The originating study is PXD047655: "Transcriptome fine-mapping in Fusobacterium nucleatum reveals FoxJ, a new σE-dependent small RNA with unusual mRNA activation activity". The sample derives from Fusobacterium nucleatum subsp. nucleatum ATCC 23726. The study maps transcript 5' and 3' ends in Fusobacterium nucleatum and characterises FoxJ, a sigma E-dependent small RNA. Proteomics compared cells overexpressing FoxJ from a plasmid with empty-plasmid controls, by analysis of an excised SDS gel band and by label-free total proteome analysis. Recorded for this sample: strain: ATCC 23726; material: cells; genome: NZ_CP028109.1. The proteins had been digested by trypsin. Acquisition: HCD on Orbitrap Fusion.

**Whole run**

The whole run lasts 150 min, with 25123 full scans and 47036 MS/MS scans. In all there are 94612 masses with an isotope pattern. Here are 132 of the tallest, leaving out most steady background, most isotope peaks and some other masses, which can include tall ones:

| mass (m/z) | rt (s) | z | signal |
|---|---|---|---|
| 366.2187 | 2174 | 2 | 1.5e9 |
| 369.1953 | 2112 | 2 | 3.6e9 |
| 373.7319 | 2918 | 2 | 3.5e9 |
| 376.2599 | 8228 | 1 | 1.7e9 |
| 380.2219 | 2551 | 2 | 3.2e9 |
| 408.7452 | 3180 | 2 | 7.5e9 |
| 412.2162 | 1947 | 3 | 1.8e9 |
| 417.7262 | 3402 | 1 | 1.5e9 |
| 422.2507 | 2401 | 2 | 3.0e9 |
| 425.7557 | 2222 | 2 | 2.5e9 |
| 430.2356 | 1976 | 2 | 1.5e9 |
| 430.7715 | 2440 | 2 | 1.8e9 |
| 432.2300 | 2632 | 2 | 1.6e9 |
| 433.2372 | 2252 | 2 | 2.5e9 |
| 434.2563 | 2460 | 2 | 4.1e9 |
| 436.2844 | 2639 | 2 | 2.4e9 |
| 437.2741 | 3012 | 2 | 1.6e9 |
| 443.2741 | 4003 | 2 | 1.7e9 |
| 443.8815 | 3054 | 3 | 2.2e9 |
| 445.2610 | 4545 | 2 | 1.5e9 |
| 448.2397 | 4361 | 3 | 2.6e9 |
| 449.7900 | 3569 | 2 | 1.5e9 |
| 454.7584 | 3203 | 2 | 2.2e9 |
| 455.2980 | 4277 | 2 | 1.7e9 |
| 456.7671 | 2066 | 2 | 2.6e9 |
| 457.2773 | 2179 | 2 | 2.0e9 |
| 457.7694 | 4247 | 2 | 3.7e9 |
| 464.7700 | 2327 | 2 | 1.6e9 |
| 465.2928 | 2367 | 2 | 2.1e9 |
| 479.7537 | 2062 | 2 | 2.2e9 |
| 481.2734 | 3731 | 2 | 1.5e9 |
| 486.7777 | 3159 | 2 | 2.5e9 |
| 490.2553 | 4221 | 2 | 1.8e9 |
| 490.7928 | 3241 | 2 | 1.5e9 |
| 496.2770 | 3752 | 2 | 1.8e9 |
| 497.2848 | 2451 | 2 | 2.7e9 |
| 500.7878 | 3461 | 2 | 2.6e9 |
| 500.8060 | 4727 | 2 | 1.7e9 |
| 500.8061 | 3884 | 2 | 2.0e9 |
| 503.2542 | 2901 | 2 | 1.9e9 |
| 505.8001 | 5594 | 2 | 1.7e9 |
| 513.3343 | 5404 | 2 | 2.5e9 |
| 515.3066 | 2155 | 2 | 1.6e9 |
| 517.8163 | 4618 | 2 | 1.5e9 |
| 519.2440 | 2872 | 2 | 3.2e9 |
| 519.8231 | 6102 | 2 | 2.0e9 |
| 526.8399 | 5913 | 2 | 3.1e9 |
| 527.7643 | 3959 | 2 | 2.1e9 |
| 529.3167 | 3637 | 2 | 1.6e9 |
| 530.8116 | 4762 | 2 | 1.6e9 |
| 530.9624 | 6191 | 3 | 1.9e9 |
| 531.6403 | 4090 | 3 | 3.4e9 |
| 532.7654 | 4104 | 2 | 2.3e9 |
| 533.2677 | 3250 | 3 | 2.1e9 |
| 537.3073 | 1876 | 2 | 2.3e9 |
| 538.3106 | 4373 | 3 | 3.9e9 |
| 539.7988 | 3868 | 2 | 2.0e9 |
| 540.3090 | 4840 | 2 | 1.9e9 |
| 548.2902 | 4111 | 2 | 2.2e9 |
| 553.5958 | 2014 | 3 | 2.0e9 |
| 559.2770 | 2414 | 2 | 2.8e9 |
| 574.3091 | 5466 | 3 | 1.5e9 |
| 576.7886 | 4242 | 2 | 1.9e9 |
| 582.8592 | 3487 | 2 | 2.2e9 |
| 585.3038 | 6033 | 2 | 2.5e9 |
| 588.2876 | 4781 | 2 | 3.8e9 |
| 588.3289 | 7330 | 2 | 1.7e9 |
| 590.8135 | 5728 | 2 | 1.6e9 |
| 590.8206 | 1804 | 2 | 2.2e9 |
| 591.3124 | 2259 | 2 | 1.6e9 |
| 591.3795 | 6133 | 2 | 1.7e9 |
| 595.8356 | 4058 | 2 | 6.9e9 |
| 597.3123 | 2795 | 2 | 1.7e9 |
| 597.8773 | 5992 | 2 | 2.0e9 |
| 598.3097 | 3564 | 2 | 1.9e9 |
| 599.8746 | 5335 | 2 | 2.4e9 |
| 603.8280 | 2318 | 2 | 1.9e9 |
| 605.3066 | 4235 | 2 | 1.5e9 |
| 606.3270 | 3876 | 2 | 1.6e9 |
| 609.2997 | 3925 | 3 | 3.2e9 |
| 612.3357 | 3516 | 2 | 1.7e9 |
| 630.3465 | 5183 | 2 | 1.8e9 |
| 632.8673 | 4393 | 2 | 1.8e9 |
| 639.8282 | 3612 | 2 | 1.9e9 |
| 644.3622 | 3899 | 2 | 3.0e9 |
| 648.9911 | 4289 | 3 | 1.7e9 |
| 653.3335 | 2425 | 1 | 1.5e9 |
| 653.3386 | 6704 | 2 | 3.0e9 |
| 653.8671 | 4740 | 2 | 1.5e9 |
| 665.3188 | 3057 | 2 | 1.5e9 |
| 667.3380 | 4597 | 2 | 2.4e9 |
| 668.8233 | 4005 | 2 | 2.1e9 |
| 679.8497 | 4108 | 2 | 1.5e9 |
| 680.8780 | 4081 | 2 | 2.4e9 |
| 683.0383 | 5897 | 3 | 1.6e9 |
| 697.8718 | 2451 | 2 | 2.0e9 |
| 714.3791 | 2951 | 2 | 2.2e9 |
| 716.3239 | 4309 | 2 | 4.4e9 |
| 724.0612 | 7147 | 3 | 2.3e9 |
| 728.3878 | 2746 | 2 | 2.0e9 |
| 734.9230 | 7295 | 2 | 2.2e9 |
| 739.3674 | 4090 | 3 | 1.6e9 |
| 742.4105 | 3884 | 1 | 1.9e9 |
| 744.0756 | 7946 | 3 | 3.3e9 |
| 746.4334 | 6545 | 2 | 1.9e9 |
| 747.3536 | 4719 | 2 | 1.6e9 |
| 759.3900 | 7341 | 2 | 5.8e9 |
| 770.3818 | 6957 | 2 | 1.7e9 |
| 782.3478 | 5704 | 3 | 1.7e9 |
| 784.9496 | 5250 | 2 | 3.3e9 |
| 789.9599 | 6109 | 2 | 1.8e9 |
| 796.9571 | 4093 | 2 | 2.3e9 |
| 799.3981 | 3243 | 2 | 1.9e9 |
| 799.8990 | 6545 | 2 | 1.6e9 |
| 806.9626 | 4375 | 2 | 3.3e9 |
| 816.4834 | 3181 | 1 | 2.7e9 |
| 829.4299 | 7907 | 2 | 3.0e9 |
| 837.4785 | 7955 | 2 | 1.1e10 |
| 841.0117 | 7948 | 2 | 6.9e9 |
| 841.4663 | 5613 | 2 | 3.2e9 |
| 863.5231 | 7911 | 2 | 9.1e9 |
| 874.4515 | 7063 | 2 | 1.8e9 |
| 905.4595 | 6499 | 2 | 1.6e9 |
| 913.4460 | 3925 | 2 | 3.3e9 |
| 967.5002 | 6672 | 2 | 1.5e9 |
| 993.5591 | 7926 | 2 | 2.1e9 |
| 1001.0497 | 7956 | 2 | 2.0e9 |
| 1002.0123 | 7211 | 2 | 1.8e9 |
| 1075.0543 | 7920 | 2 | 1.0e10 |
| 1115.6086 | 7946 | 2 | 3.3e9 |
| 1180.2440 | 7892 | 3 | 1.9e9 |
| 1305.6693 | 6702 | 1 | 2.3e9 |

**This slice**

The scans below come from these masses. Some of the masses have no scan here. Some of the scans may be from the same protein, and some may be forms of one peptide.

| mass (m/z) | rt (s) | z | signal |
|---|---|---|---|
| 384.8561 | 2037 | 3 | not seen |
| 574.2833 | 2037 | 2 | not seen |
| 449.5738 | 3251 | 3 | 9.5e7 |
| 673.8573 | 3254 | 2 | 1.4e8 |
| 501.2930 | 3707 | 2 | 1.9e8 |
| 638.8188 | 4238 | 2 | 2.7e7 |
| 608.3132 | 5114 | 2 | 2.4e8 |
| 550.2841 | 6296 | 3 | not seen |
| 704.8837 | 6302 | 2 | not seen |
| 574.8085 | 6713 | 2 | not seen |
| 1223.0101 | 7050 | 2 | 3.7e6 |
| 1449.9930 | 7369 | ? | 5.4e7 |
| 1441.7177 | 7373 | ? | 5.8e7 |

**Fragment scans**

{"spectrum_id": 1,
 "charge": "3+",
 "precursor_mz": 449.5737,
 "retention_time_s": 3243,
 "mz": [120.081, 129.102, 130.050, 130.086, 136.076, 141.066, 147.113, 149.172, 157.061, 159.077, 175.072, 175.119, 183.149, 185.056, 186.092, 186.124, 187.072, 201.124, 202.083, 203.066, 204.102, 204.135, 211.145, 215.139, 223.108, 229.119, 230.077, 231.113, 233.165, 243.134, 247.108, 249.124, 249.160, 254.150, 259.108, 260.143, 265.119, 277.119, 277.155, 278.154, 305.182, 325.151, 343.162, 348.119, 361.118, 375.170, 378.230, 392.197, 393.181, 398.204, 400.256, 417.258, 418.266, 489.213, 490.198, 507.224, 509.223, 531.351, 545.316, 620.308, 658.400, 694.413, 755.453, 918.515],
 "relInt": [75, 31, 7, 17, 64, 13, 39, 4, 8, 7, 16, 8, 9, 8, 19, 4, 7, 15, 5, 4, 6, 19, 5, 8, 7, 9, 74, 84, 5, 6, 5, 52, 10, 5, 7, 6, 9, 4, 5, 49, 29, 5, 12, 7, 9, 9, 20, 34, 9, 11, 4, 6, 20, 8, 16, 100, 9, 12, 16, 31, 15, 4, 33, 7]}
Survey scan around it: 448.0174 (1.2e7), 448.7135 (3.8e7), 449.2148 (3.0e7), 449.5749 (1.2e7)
Assigned peaks: {"y1": 175.119, "y3": 417.258, "y4": 545.316, "y5": 658.400, "y6": 755.453, "y6(2+)": 378.230, "y7": 918.515, "b2": 187.072, "a2": 159.077, "Imm-Y": 136.076}
Best match: ADLEYPLQNKR 0.99
Further peaks fit a co-eluting peptide: DSYILTGK/2 at m/z 448.74, with y1 147.113, b2 203.066, y2 204.135, y3 305.182, y4 418.266, y5 531.351, y6 694.413

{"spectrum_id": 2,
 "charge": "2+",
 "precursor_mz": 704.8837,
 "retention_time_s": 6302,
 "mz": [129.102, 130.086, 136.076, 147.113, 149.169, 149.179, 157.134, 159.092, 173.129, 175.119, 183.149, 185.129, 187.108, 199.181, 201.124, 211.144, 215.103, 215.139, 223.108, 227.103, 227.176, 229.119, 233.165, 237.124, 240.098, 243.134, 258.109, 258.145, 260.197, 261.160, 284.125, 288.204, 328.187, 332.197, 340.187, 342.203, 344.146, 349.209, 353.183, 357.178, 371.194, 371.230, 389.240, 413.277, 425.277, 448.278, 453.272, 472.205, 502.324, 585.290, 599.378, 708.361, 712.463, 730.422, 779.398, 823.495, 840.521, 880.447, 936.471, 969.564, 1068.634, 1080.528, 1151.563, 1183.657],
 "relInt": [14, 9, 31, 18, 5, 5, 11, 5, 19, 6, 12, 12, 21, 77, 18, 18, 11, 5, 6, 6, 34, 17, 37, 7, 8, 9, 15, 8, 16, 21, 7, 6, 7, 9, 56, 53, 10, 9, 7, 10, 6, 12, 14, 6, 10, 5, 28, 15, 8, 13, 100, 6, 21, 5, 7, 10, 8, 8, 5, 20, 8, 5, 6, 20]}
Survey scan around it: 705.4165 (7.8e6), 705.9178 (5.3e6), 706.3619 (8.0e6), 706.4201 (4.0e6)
Assigned peaks: {"y1": 147.113, "y3": 389.240, "y4": 502.324, "b2": 201.124, "y1-H2O": 129.102, "y1-NH3": 130.086, "y2-H2O": 258.145, "y3-H2O": 371.230, "a2": 173.129, "Imm-Y": 136.076}
Best match: VTYTEAIEILEK 0.90
Further peaks fit a co-eluting peptide: ILDVEQLPLEIK/2 at m/z 705.42, with b2 227.176, y2 260.197, b3 342.203, y5 599.378, y6 712.463, y7 840.521, y8 969.564, y9 1068.634, y10 1183.657

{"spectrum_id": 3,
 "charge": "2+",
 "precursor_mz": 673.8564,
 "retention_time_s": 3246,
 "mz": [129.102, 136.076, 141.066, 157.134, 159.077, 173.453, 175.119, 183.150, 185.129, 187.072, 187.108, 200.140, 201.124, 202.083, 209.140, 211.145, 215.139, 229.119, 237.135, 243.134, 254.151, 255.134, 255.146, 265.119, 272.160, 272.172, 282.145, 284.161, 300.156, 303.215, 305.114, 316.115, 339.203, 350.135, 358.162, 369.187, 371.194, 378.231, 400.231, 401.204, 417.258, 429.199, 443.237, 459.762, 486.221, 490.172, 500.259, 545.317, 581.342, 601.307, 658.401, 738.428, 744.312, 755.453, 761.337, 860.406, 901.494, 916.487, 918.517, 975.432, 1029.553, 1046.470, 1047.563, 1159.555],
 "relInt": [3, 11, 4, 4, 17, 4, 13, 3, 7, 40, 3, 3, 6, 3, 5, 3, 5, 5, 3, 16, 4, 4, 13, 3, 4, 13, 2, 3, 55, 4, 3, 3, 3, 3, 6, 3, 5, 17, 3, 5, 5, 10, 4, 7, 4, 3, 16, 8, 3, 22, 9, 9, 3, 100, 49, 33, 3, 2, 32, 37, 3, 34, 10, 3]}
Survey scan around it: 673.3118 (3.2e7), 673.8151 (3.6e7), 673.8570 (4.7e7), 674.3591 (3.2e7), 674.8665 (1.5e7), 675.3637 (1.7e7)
The same neutral mass as scan 1, at another charge and at about the same time. Recurring here: that scan's b2, y1, y3, y4, y5, y6, y6(2+) and y7.
Assigned peaks: {"y1": 175.119, "y2": 303.215, "y3": 417.258, "y4": 545.317, "y5": 658.401, "y6": 755.453, "y6(2+)": 378.231, "y7": 918.517, "y7(2+)": 459.762, "y8": 1047.563, "b2": 187.072, "b3": 300.156, "b4": 429.199, "y3-NH3": 400.231, "y6-NH3": 738.428, "y7-NH3": 901.494, "y8-H2O": 1029.553, "b3-H2O": 282.145, "a2": 159.077, "a3": 272.160, "a4": 401.204, "int(PL-CO)": 183.150, "int(DL-CO)": 201.124, "int(PL)": 211.145, "int(LE-CO)": 215.139, "int(DL)": 229.119, "int(LE)": 243.134, "int(PLQ)": 339.203, "int(DLE)": 358.162, "int(PLQNK)": 581.342, "Imm-Y": 136.076}
Best match: ADLEYPLQNKR 0.99
Further peaks fit a co-eluting peptide: DALADVC(cam)TGGNPR/2 at m/z 673.31, with y2 272.172, b4 371.194, y4 443.237, b5 486.221, y5 500.259, y6 601.307, y7 761.337, y8 860.406, y9 975.432, y10 1046.470, y11 1159.555

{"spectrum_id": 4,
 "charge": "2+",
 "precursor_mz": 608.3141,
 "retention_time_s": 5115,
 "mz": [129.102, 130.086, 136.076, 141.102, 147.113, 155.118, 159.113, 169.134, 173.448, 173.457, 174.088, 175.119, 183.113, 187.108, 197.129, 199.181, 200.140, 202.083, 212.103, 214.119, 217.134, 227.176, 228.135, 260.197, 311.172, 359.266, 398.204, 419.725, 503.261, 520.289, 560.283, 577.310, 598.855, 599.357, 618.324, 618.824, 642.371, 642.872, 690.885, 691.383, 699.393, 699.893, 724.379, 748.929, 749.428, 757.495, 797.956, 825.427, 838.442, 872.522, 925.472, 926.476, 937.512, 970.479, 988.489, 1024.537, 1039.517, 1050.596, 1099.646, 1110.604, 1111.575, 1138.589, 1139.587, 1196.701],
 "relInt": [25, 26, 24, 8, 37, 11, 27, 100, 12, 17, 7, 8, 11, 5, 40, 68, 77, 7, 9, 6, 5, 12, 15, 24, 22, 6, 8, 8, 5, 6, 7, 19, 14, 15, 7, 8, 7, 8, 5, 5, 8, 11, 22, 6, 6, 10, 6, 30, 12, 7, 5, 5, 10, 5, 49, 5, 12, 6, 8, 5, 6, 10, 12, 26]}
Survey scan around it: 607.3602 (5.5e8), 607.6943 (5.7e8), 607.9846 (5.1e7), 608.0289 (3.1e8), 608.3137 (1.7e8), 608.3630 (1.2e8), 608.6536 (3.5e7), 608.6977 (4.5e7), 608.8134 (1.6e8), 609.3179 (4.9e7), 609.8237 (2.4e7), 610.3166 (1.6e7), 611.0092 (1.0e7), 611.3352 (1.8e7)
Assigned peaks: {"y1": 175.119, "y4": 520.289, "y5": 577.310, "y6": 724.379, "y7": 825.427, "y8": 988.489, "b2": 228.135, "y4-NH3": 503.261, "y5-NH3": 560.283, "y8-H2O": 970.479, "a2": 200.140, "Imm-Y": 136.076}
Best match: NIYTFGPTFR 0.99

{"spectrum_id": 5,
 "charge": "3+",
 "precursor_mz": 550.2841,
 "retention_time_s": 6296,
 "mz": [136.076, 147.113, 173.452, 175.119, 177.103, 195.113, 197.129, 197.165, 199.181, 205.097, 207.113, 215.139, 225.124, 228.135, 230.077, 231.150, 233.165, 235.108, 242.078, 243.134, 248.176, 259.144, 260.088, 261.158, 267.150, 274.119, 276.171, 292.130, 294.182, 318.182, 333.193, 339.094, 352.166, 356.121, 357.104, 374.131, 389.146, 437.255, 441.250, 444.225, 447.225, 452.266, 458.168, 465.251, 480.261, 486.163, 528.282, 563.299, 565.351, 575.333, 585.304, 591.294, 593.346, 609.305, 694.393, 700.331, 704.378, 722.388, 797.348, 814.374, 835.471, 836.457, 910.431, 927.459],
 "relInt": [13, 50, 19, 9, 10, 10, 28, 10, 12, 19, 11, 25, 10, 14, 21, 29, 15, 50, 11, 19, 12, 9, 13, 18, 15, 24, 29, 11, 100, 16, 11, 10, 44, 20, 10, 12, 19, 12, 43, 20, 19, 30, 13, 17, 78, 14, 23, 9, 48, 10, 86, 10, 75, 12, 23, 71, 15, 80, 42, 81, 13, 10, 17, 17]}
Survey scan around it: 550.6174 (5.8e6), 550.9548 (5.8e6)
Assigned peaks: {"y1": 147.113, "y2": 294.182, "y3": 441.250, "y4": 528.282, "y5": 585.304, "y6": 700.331, "y7": 814.374, "y8": 927.459, "b2": 276.171, "b3": 333.193, "b4": 480.261, "b5": 593.346, "b6": 722.388, "b7": 835.471, "y7-NH3": 797.348, "y8-NH3": 910.431, "b2-NH3": 259.144, "b5-H2O": 575.333, "b6-H2O": 704.378, "a2": 248.176, "a4": 452.266, "a5": 565.351, "a6": 694.393, "int(FG-CO)": 177.103, "int(FG)": 205.097, "int(SF-CO)": 207.113, "int(IE-CO)": 215.139, "int(IE-H2O)": 225.124, "int(LN)": 228.135, "int(ND)": 230.077, "int(FI-CO)": 233.165, "int(SF)": 235.108, "int(DGS-H2O)": 242.078, "int(IE)": 243.134, "int(DGS)": 260.088, "int(FI)": 261.158, "int(GSF-H2O)": 274.119, "int(GSF)": 292.130, "int(GFI)": 318.182, "int(FGF)": 352.166, "int(NDGS)": 374.131, "int(GFIE)": 447.225, "int(FGFI)": 465.251}
Best match: KFGFIELNDGSFFK 0.99

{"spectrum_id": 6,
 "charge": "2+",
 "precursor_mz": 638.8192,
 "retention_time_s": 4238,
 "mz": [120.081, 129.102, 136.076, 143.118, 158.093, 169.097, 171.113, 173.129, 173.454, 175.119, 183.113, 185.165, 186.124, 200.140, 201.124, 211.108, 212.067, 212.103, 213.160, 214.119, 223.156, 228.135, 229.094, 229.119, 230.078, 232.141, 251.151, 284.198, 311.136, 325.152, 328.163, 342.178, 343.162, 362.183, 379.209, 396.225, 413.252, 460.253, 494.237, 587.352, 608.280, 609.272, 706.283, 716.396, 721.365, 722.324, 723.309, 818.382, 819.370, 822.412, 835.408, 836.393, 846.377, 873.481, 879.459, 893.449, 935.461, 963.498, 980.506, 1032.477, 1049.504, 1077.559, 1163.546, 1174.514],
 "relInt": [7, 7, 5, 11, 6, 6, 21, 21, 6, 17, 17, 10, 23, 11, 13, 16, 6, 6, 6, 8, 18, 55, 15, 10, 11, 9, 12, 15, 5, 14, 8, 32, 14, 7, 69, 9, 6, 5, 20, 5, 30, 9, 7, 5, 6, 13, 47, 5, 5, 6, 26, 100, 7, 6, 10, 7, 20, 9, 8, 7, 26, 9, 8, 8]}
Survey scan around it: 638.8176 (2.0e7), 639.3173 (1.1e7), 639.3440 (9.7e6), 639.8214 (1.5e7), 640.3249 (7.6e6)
Assigned peaks: {"y1": 175.119, "y2": 232.141, "y3": 379.209, "y4": 494.237, "y5": 608.280, "y6": 723.309, "y7": 836.393, "y8": 935.461, "y9": 1049.504, "y10": 1163.546, "b2": 228.135, "b3": 342.178, "y1-NH3": 158.093, "y3-NH3": 362.183, "y6-NH3": 706.283, "y7-H2O": 818.382, "y7-NH3": 819.370, "y9-NH3": 1032.477, "b2-NH3": 211.108, "b3-NH3": 325.152, "a2": 200.140, "int(VL-CO)": 185.165, "int(NV-CO)": 186.124, "int(LN(deam)-CO)": 201.124, "int(VL)": 213.160, "int(NV)": 214.119, "int(NN)": 229.094, "int(LN(deam))": 229.119, "int(N(deam)N)": 230.078, "int(NNV)": 328.163, "int(LN(deam)N)": 343.162, "Imm-F": 120.081}
Best match: LNNVLN(deam)NDFGR 0.65; or LNNVLNN(deam)DFGR 0.30
The doubt is over which residue is modified.

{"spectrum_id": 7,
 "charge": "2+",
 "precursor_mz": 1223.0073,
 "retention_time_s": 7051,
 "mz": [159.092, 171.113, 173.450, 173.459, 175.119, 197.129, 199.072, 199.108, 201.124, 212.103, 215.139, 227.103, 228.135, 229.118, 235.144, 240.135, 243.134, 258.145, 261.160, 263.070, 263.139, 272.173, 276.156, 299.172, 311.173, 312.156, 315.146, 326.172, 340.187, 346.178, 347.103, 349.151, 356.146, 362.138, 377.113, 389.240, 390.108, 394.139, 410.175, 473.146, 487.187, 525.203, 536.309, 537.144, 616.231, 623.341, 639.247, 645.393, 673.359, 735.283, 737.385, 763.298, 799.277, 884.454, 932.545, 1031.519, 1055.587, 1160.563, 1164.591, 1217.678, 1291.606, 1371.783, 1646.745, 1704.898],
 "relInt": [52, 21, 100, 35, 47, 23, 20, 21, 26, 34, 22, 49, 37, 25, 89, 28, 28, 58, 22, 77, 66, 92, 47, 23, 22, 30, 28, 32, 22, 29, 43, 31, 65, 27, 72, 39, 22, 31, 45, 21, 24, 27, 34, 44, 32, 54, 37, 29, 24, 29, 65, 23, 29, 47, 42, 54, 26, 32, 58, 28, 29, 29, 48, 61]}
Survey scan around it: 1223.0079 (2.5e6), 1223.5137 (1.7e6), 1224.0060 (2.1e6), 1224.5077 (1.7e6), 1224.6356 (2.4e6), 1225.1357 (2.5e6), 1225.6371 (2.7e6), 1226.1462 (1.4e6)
Assigned peaks: {"y2": 276.156, "y3": 389.240, "y4": 536.309, "y5": 623.341, "y6": 737.385, "y7": 884.454, "y8": 1031.519, "y9": 1160.563, "y10": 1291.606, "y13": 1646.745, "b2": 263.139, "b3": 410.175, "b4": 525.203, "b5": 639.247, "b6": 799.277, "y2-H2O": 258.145, "b3-CH4SO": 346.178, "b6-CH4SO": 735.283, "a2": 235.144, "int(FNS)": 349.151, "int(PEE)": 356.146, "int(VM(ox)D)": 362.138, "int(M(ox)DN)": 377.113, "int(DNC(cam))": 390.108, "int(PEEM)": 487.187, "int(M(ox)DNC(cam))": 537.144, "int(PEEME)": 616.231, "int(PEEMEF)": 763.298}
Best match: YVM(ox)DNC(cam)PEEMEFFNSFIEK 0.99

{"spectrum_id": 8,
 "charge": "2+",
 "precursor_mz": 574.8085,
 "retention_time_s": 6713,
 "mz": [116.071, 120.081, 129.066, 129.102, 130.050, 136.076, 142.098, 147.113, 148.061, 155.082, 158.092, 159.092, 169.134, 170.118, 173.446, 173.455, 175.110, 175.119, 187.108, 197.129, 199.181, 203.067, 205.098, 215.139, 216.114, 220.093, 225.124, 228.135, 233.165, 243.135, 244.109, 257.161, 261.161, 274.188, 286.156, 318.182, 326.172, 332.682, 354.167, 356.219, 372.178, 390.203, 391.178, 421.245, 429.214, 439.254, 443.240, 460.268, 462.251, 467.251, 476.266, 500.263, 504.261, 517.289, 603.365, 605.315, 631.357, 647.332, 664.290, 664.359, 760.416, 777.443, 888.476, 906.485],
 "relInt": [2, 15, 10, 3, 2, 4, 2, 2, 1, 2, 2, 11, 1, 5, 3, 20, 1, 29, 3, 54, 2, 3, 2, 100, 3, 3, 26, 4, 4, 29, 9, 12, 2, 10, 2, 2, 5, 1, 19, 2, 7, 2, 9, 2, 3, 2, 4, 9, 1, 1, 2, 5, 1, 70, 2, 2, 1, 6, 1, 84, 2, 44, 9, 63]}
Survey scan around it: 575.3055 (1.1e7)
Assigned peaks: {"y1": 175.119, "y2": 274.188, "y3": 460.268, "y4": 517.289, "y5": 664.359, "y5(2+)": 332.682, "y6": 777.443, "y7": 906.485, "b2": 243.135, "b3": 372.178, "y1-NH3": 158.092, "y2-NH3": 257.161, "y3-NH3": 443.240, "y4-NH3": 500.263, "y5-NH3": 647.332, "y6-NH3": 760.416, "y7-H2O": 888.476, "b2-H2O": 225.124, "b3-H2O": 354.167, "b4-H2O": 467.251, "a2": 215.139, "int(FG)": 205.098, "int(GW-CO)": 216.114, "int(LF-CO)": 233.165, "int(GW)": 244.109, "int(LF)": 261.161, "int(WV)": 286.156, "int(LFG)": 318.182, "int(IEL)": 356.219, "int(ELF)": 390.203, "int(FGW)": 391.178, "int(LFGW)": 504.261, "Imm-F": 120.081, "Imm-W": 159.092}
Best match: EIELFGWVR 0.99

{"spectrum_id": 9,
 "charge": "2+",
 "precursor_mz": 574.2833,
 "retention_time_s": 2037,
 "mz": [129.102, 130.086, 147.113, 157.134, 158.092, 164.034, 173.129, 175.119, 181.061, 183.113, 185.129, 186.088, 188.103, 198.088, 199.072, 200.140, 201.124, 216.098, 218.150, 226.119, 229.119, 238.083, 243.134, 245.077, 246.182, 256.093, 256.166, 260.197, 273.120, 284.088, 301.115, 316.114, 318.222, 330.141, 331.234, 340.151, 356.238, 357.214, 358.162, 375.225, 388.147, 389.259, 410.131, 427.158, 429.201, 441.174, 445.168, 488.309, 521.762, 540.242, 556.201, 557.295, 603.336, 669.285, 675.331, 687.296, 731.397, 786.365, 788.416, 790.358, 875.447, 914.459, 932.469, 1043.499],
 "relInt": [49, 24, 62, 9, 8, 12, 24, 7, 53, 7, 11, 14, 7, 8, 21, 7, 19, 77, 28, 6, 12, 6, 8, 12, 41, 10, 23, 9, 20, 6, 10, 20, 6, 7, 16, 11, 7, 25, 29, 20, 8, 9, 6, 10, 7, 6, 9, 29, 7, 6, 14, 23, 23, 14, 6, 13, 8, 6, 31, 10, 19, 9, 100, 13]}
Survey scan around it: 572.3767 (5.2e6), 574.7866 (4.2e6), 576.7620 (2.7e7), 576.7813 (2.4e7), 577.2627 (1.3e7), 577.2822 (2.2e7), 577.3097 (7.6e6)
Assigned peaks: {"y1": 147.113, "y2": 246.182, "y3": 375.225, "y4": 488.309, "y5": 603.336, "y6": 731.397, "y7": 788.416, "y8": 875.447, "y9": 932.469, "b2": 216.098, "b3": 273.120, "y1-H2O": 129.102, "y1-NH3": 130.086, "y3-H2O": 357.214, "y9-H2O": 914.459, "y10-NH3": 1043.499, "y10-H2O(2+)": 521.762, "b2-H2O": 198.088, "b2-NH3": 199.072, "b3-NH3": 256.093, "a2": 188.103, "int(QG-CO)": 158.092, "int(QG)": 186.088, "int(DL-CO)": 201.124, "int(DL)": 229.119, "int(LE)": 243.134, "int(GQD)": 301.115, "int(QGSG)": 330.141, "int(DLE-H2O)": 340.151, "int(DLE)": 358.162, "int(SGQD)": 388.147}
Best match: SQGSGQDLEVK 0.99

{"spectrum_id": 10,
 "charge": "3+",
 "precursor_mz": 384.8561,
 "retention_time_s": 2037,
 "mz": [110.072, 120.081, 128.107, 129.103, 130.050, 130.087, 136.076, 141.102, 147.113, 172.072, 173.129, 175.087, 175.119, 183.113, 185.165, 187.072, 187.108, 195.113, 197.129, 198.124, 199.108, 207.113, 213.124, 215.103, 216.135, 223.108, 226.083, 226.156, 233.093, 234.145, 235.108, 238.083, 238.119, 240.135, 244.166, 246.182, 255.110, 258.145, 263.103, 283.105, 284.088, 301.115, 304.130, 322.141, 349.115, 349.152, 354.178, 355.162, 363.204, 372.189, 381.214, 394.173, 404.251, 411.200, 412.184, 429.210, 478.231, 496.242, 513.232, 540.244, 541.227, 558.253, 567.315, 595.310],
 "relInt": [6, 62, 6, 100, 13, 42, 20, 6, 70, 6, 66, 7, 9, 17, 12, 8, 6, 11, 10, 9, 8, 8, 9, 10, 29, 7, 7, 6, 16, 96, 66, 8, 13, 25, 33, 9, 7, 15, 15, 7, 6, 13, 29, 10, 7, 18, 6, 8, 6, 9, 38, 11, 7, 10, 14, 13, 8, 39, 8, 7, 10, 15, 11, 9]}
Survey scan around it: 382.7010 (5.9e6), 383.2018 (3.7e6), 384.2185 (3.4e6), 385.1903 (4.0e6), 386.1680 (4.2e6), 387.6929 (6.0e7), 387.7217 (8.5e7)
Assigned peaks: {"y1": 147.113, "y2": 234.145, "y3": 381.214, "y4": 496.242, "y5": 595.310, "b2": 258.145, "b3": 372.189, "b4": 429.210, "b5": 558.253, "y1-H2O": 129.103, "y1-NH3": 130.087, "y2-H2O": 216.135, "y3-H2O": 363.204, "y4-H2O": 478.231, "b2-H2O": 240.135, "b3-H2O": 354.178, "b3-NH3": 355.162, "b4-H2O": 411.200, "b4-NH3": 412.184, "b5-H2O": 540.244, "b5-NH3": 541.227, "int(NG)": 172.072, "int(GE)": 187.072, "int(VD-CO)": 187.108, "int(FS-CO)": 207.113, "int(VD)": 215.103, "int(FS)": 235.108, "int(DF)": 263.103, "int(ENG-H2O)": 283.105, "int(ENG)": 301.115, "Imm-F": 120.081}
Best match: KENGEVDFSK 0.99

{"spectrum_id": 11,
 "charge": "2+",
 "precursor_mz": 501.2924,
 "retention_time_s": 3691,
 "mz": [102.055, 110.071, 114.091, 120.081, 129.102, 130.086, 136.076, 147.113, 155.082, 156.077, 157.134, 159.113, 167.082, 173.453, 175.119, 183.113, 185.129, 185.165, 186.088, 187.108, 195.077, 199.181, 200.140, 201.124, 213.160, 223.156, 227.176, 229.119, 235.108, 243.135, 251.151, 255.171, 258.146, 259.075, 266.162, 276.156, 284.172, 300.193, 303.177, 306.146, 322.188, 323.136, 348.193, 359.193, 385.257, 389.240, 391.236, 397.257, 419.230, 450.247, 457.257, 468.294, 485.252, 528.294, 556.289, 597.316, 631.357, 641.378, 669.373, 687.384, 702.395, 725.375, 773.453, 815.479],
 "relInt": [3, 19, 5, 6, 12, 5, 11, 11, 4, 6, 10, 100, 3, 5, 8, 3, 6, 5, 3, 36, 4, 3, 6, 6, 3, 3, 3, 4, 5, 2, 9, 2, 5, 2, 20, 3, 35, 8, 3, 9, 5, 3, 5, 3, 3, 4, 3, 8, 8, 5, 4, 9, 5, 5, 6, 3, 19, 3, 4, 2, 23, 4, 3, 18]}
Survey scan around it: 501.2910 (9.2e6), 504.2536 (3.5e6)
Assigned peaks: {"y1": 147.113, "y2": 284.172, "y3": 397.257, "y4": 468.294, "y5": 631.357, "y6": 702.395, "y7": 815.479, "b2": 187.108, "b3": 300.193, "y1-H2O": 129.102, "y1-NH3": 130.086, "y2-H2O": 266.162, "a2": 159.113, "int(LA-CO)": 157.134, "int(LA)": 185.129, "int(VL-CO)": 185.165, "int(VL)": 213.160, "int(LH-CO)": 223.156, "int(AY)": 235.108, "int(LH)": 251.151, "int(AYA)": 306.146, "int(ALH)": 322.188, "int(LAY)": 348.193, "int(LAYA)": 419.230, "int(YALH)": 485.252, "Imm-H": 110.071, "Imm-Y": 136.076}
Best match: SVLAYALHK 0.50; or SVLAYAIHK 0.50
The sequence fits with Ile and with Leu.

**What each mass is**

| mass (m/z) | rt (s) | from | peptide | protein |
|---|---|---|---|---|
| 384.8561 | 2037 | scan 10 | KENGEVDFSK | asnS |
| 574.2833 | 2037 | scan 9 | SQGSGQDLEVK | a variant or close relative of asnS |
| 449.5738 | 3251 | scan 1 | ADLEYPLQNKR | asnS |
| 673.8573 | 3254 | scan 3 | ADLEYPLQNKR | asnS |
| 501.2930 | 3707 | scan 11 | SVLAYALHK (I or L uncertain) | asnS |
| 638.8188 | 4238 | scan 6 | LNNVLN(deam)NDFGR (site uncertain) | asnS |
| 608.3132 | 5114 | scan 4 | NIYTFGPTFR | a variant or close relative of asnS |
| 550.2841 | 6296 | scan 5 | KFGFIELNDGSFFK | asnS |
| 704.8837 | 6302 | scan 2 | VTYTEAIEILEK | asnS |
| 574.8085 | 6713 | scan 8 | EIELFGWVR | asnS |
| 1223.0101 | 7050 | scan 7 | YVM(ox)DNC(cam)PEEMEFFNSFIEK | asnS |
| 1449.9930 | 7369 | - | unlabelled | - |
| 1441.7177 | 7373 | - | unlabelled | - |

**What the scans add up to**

- Scans 1, 2, 3, 4, 5, 6, 7, 8, 9, 10 and 11: 10 peptides of Asparagine--tRNA ligase (asnS, Q8RH70) or of its close relatives.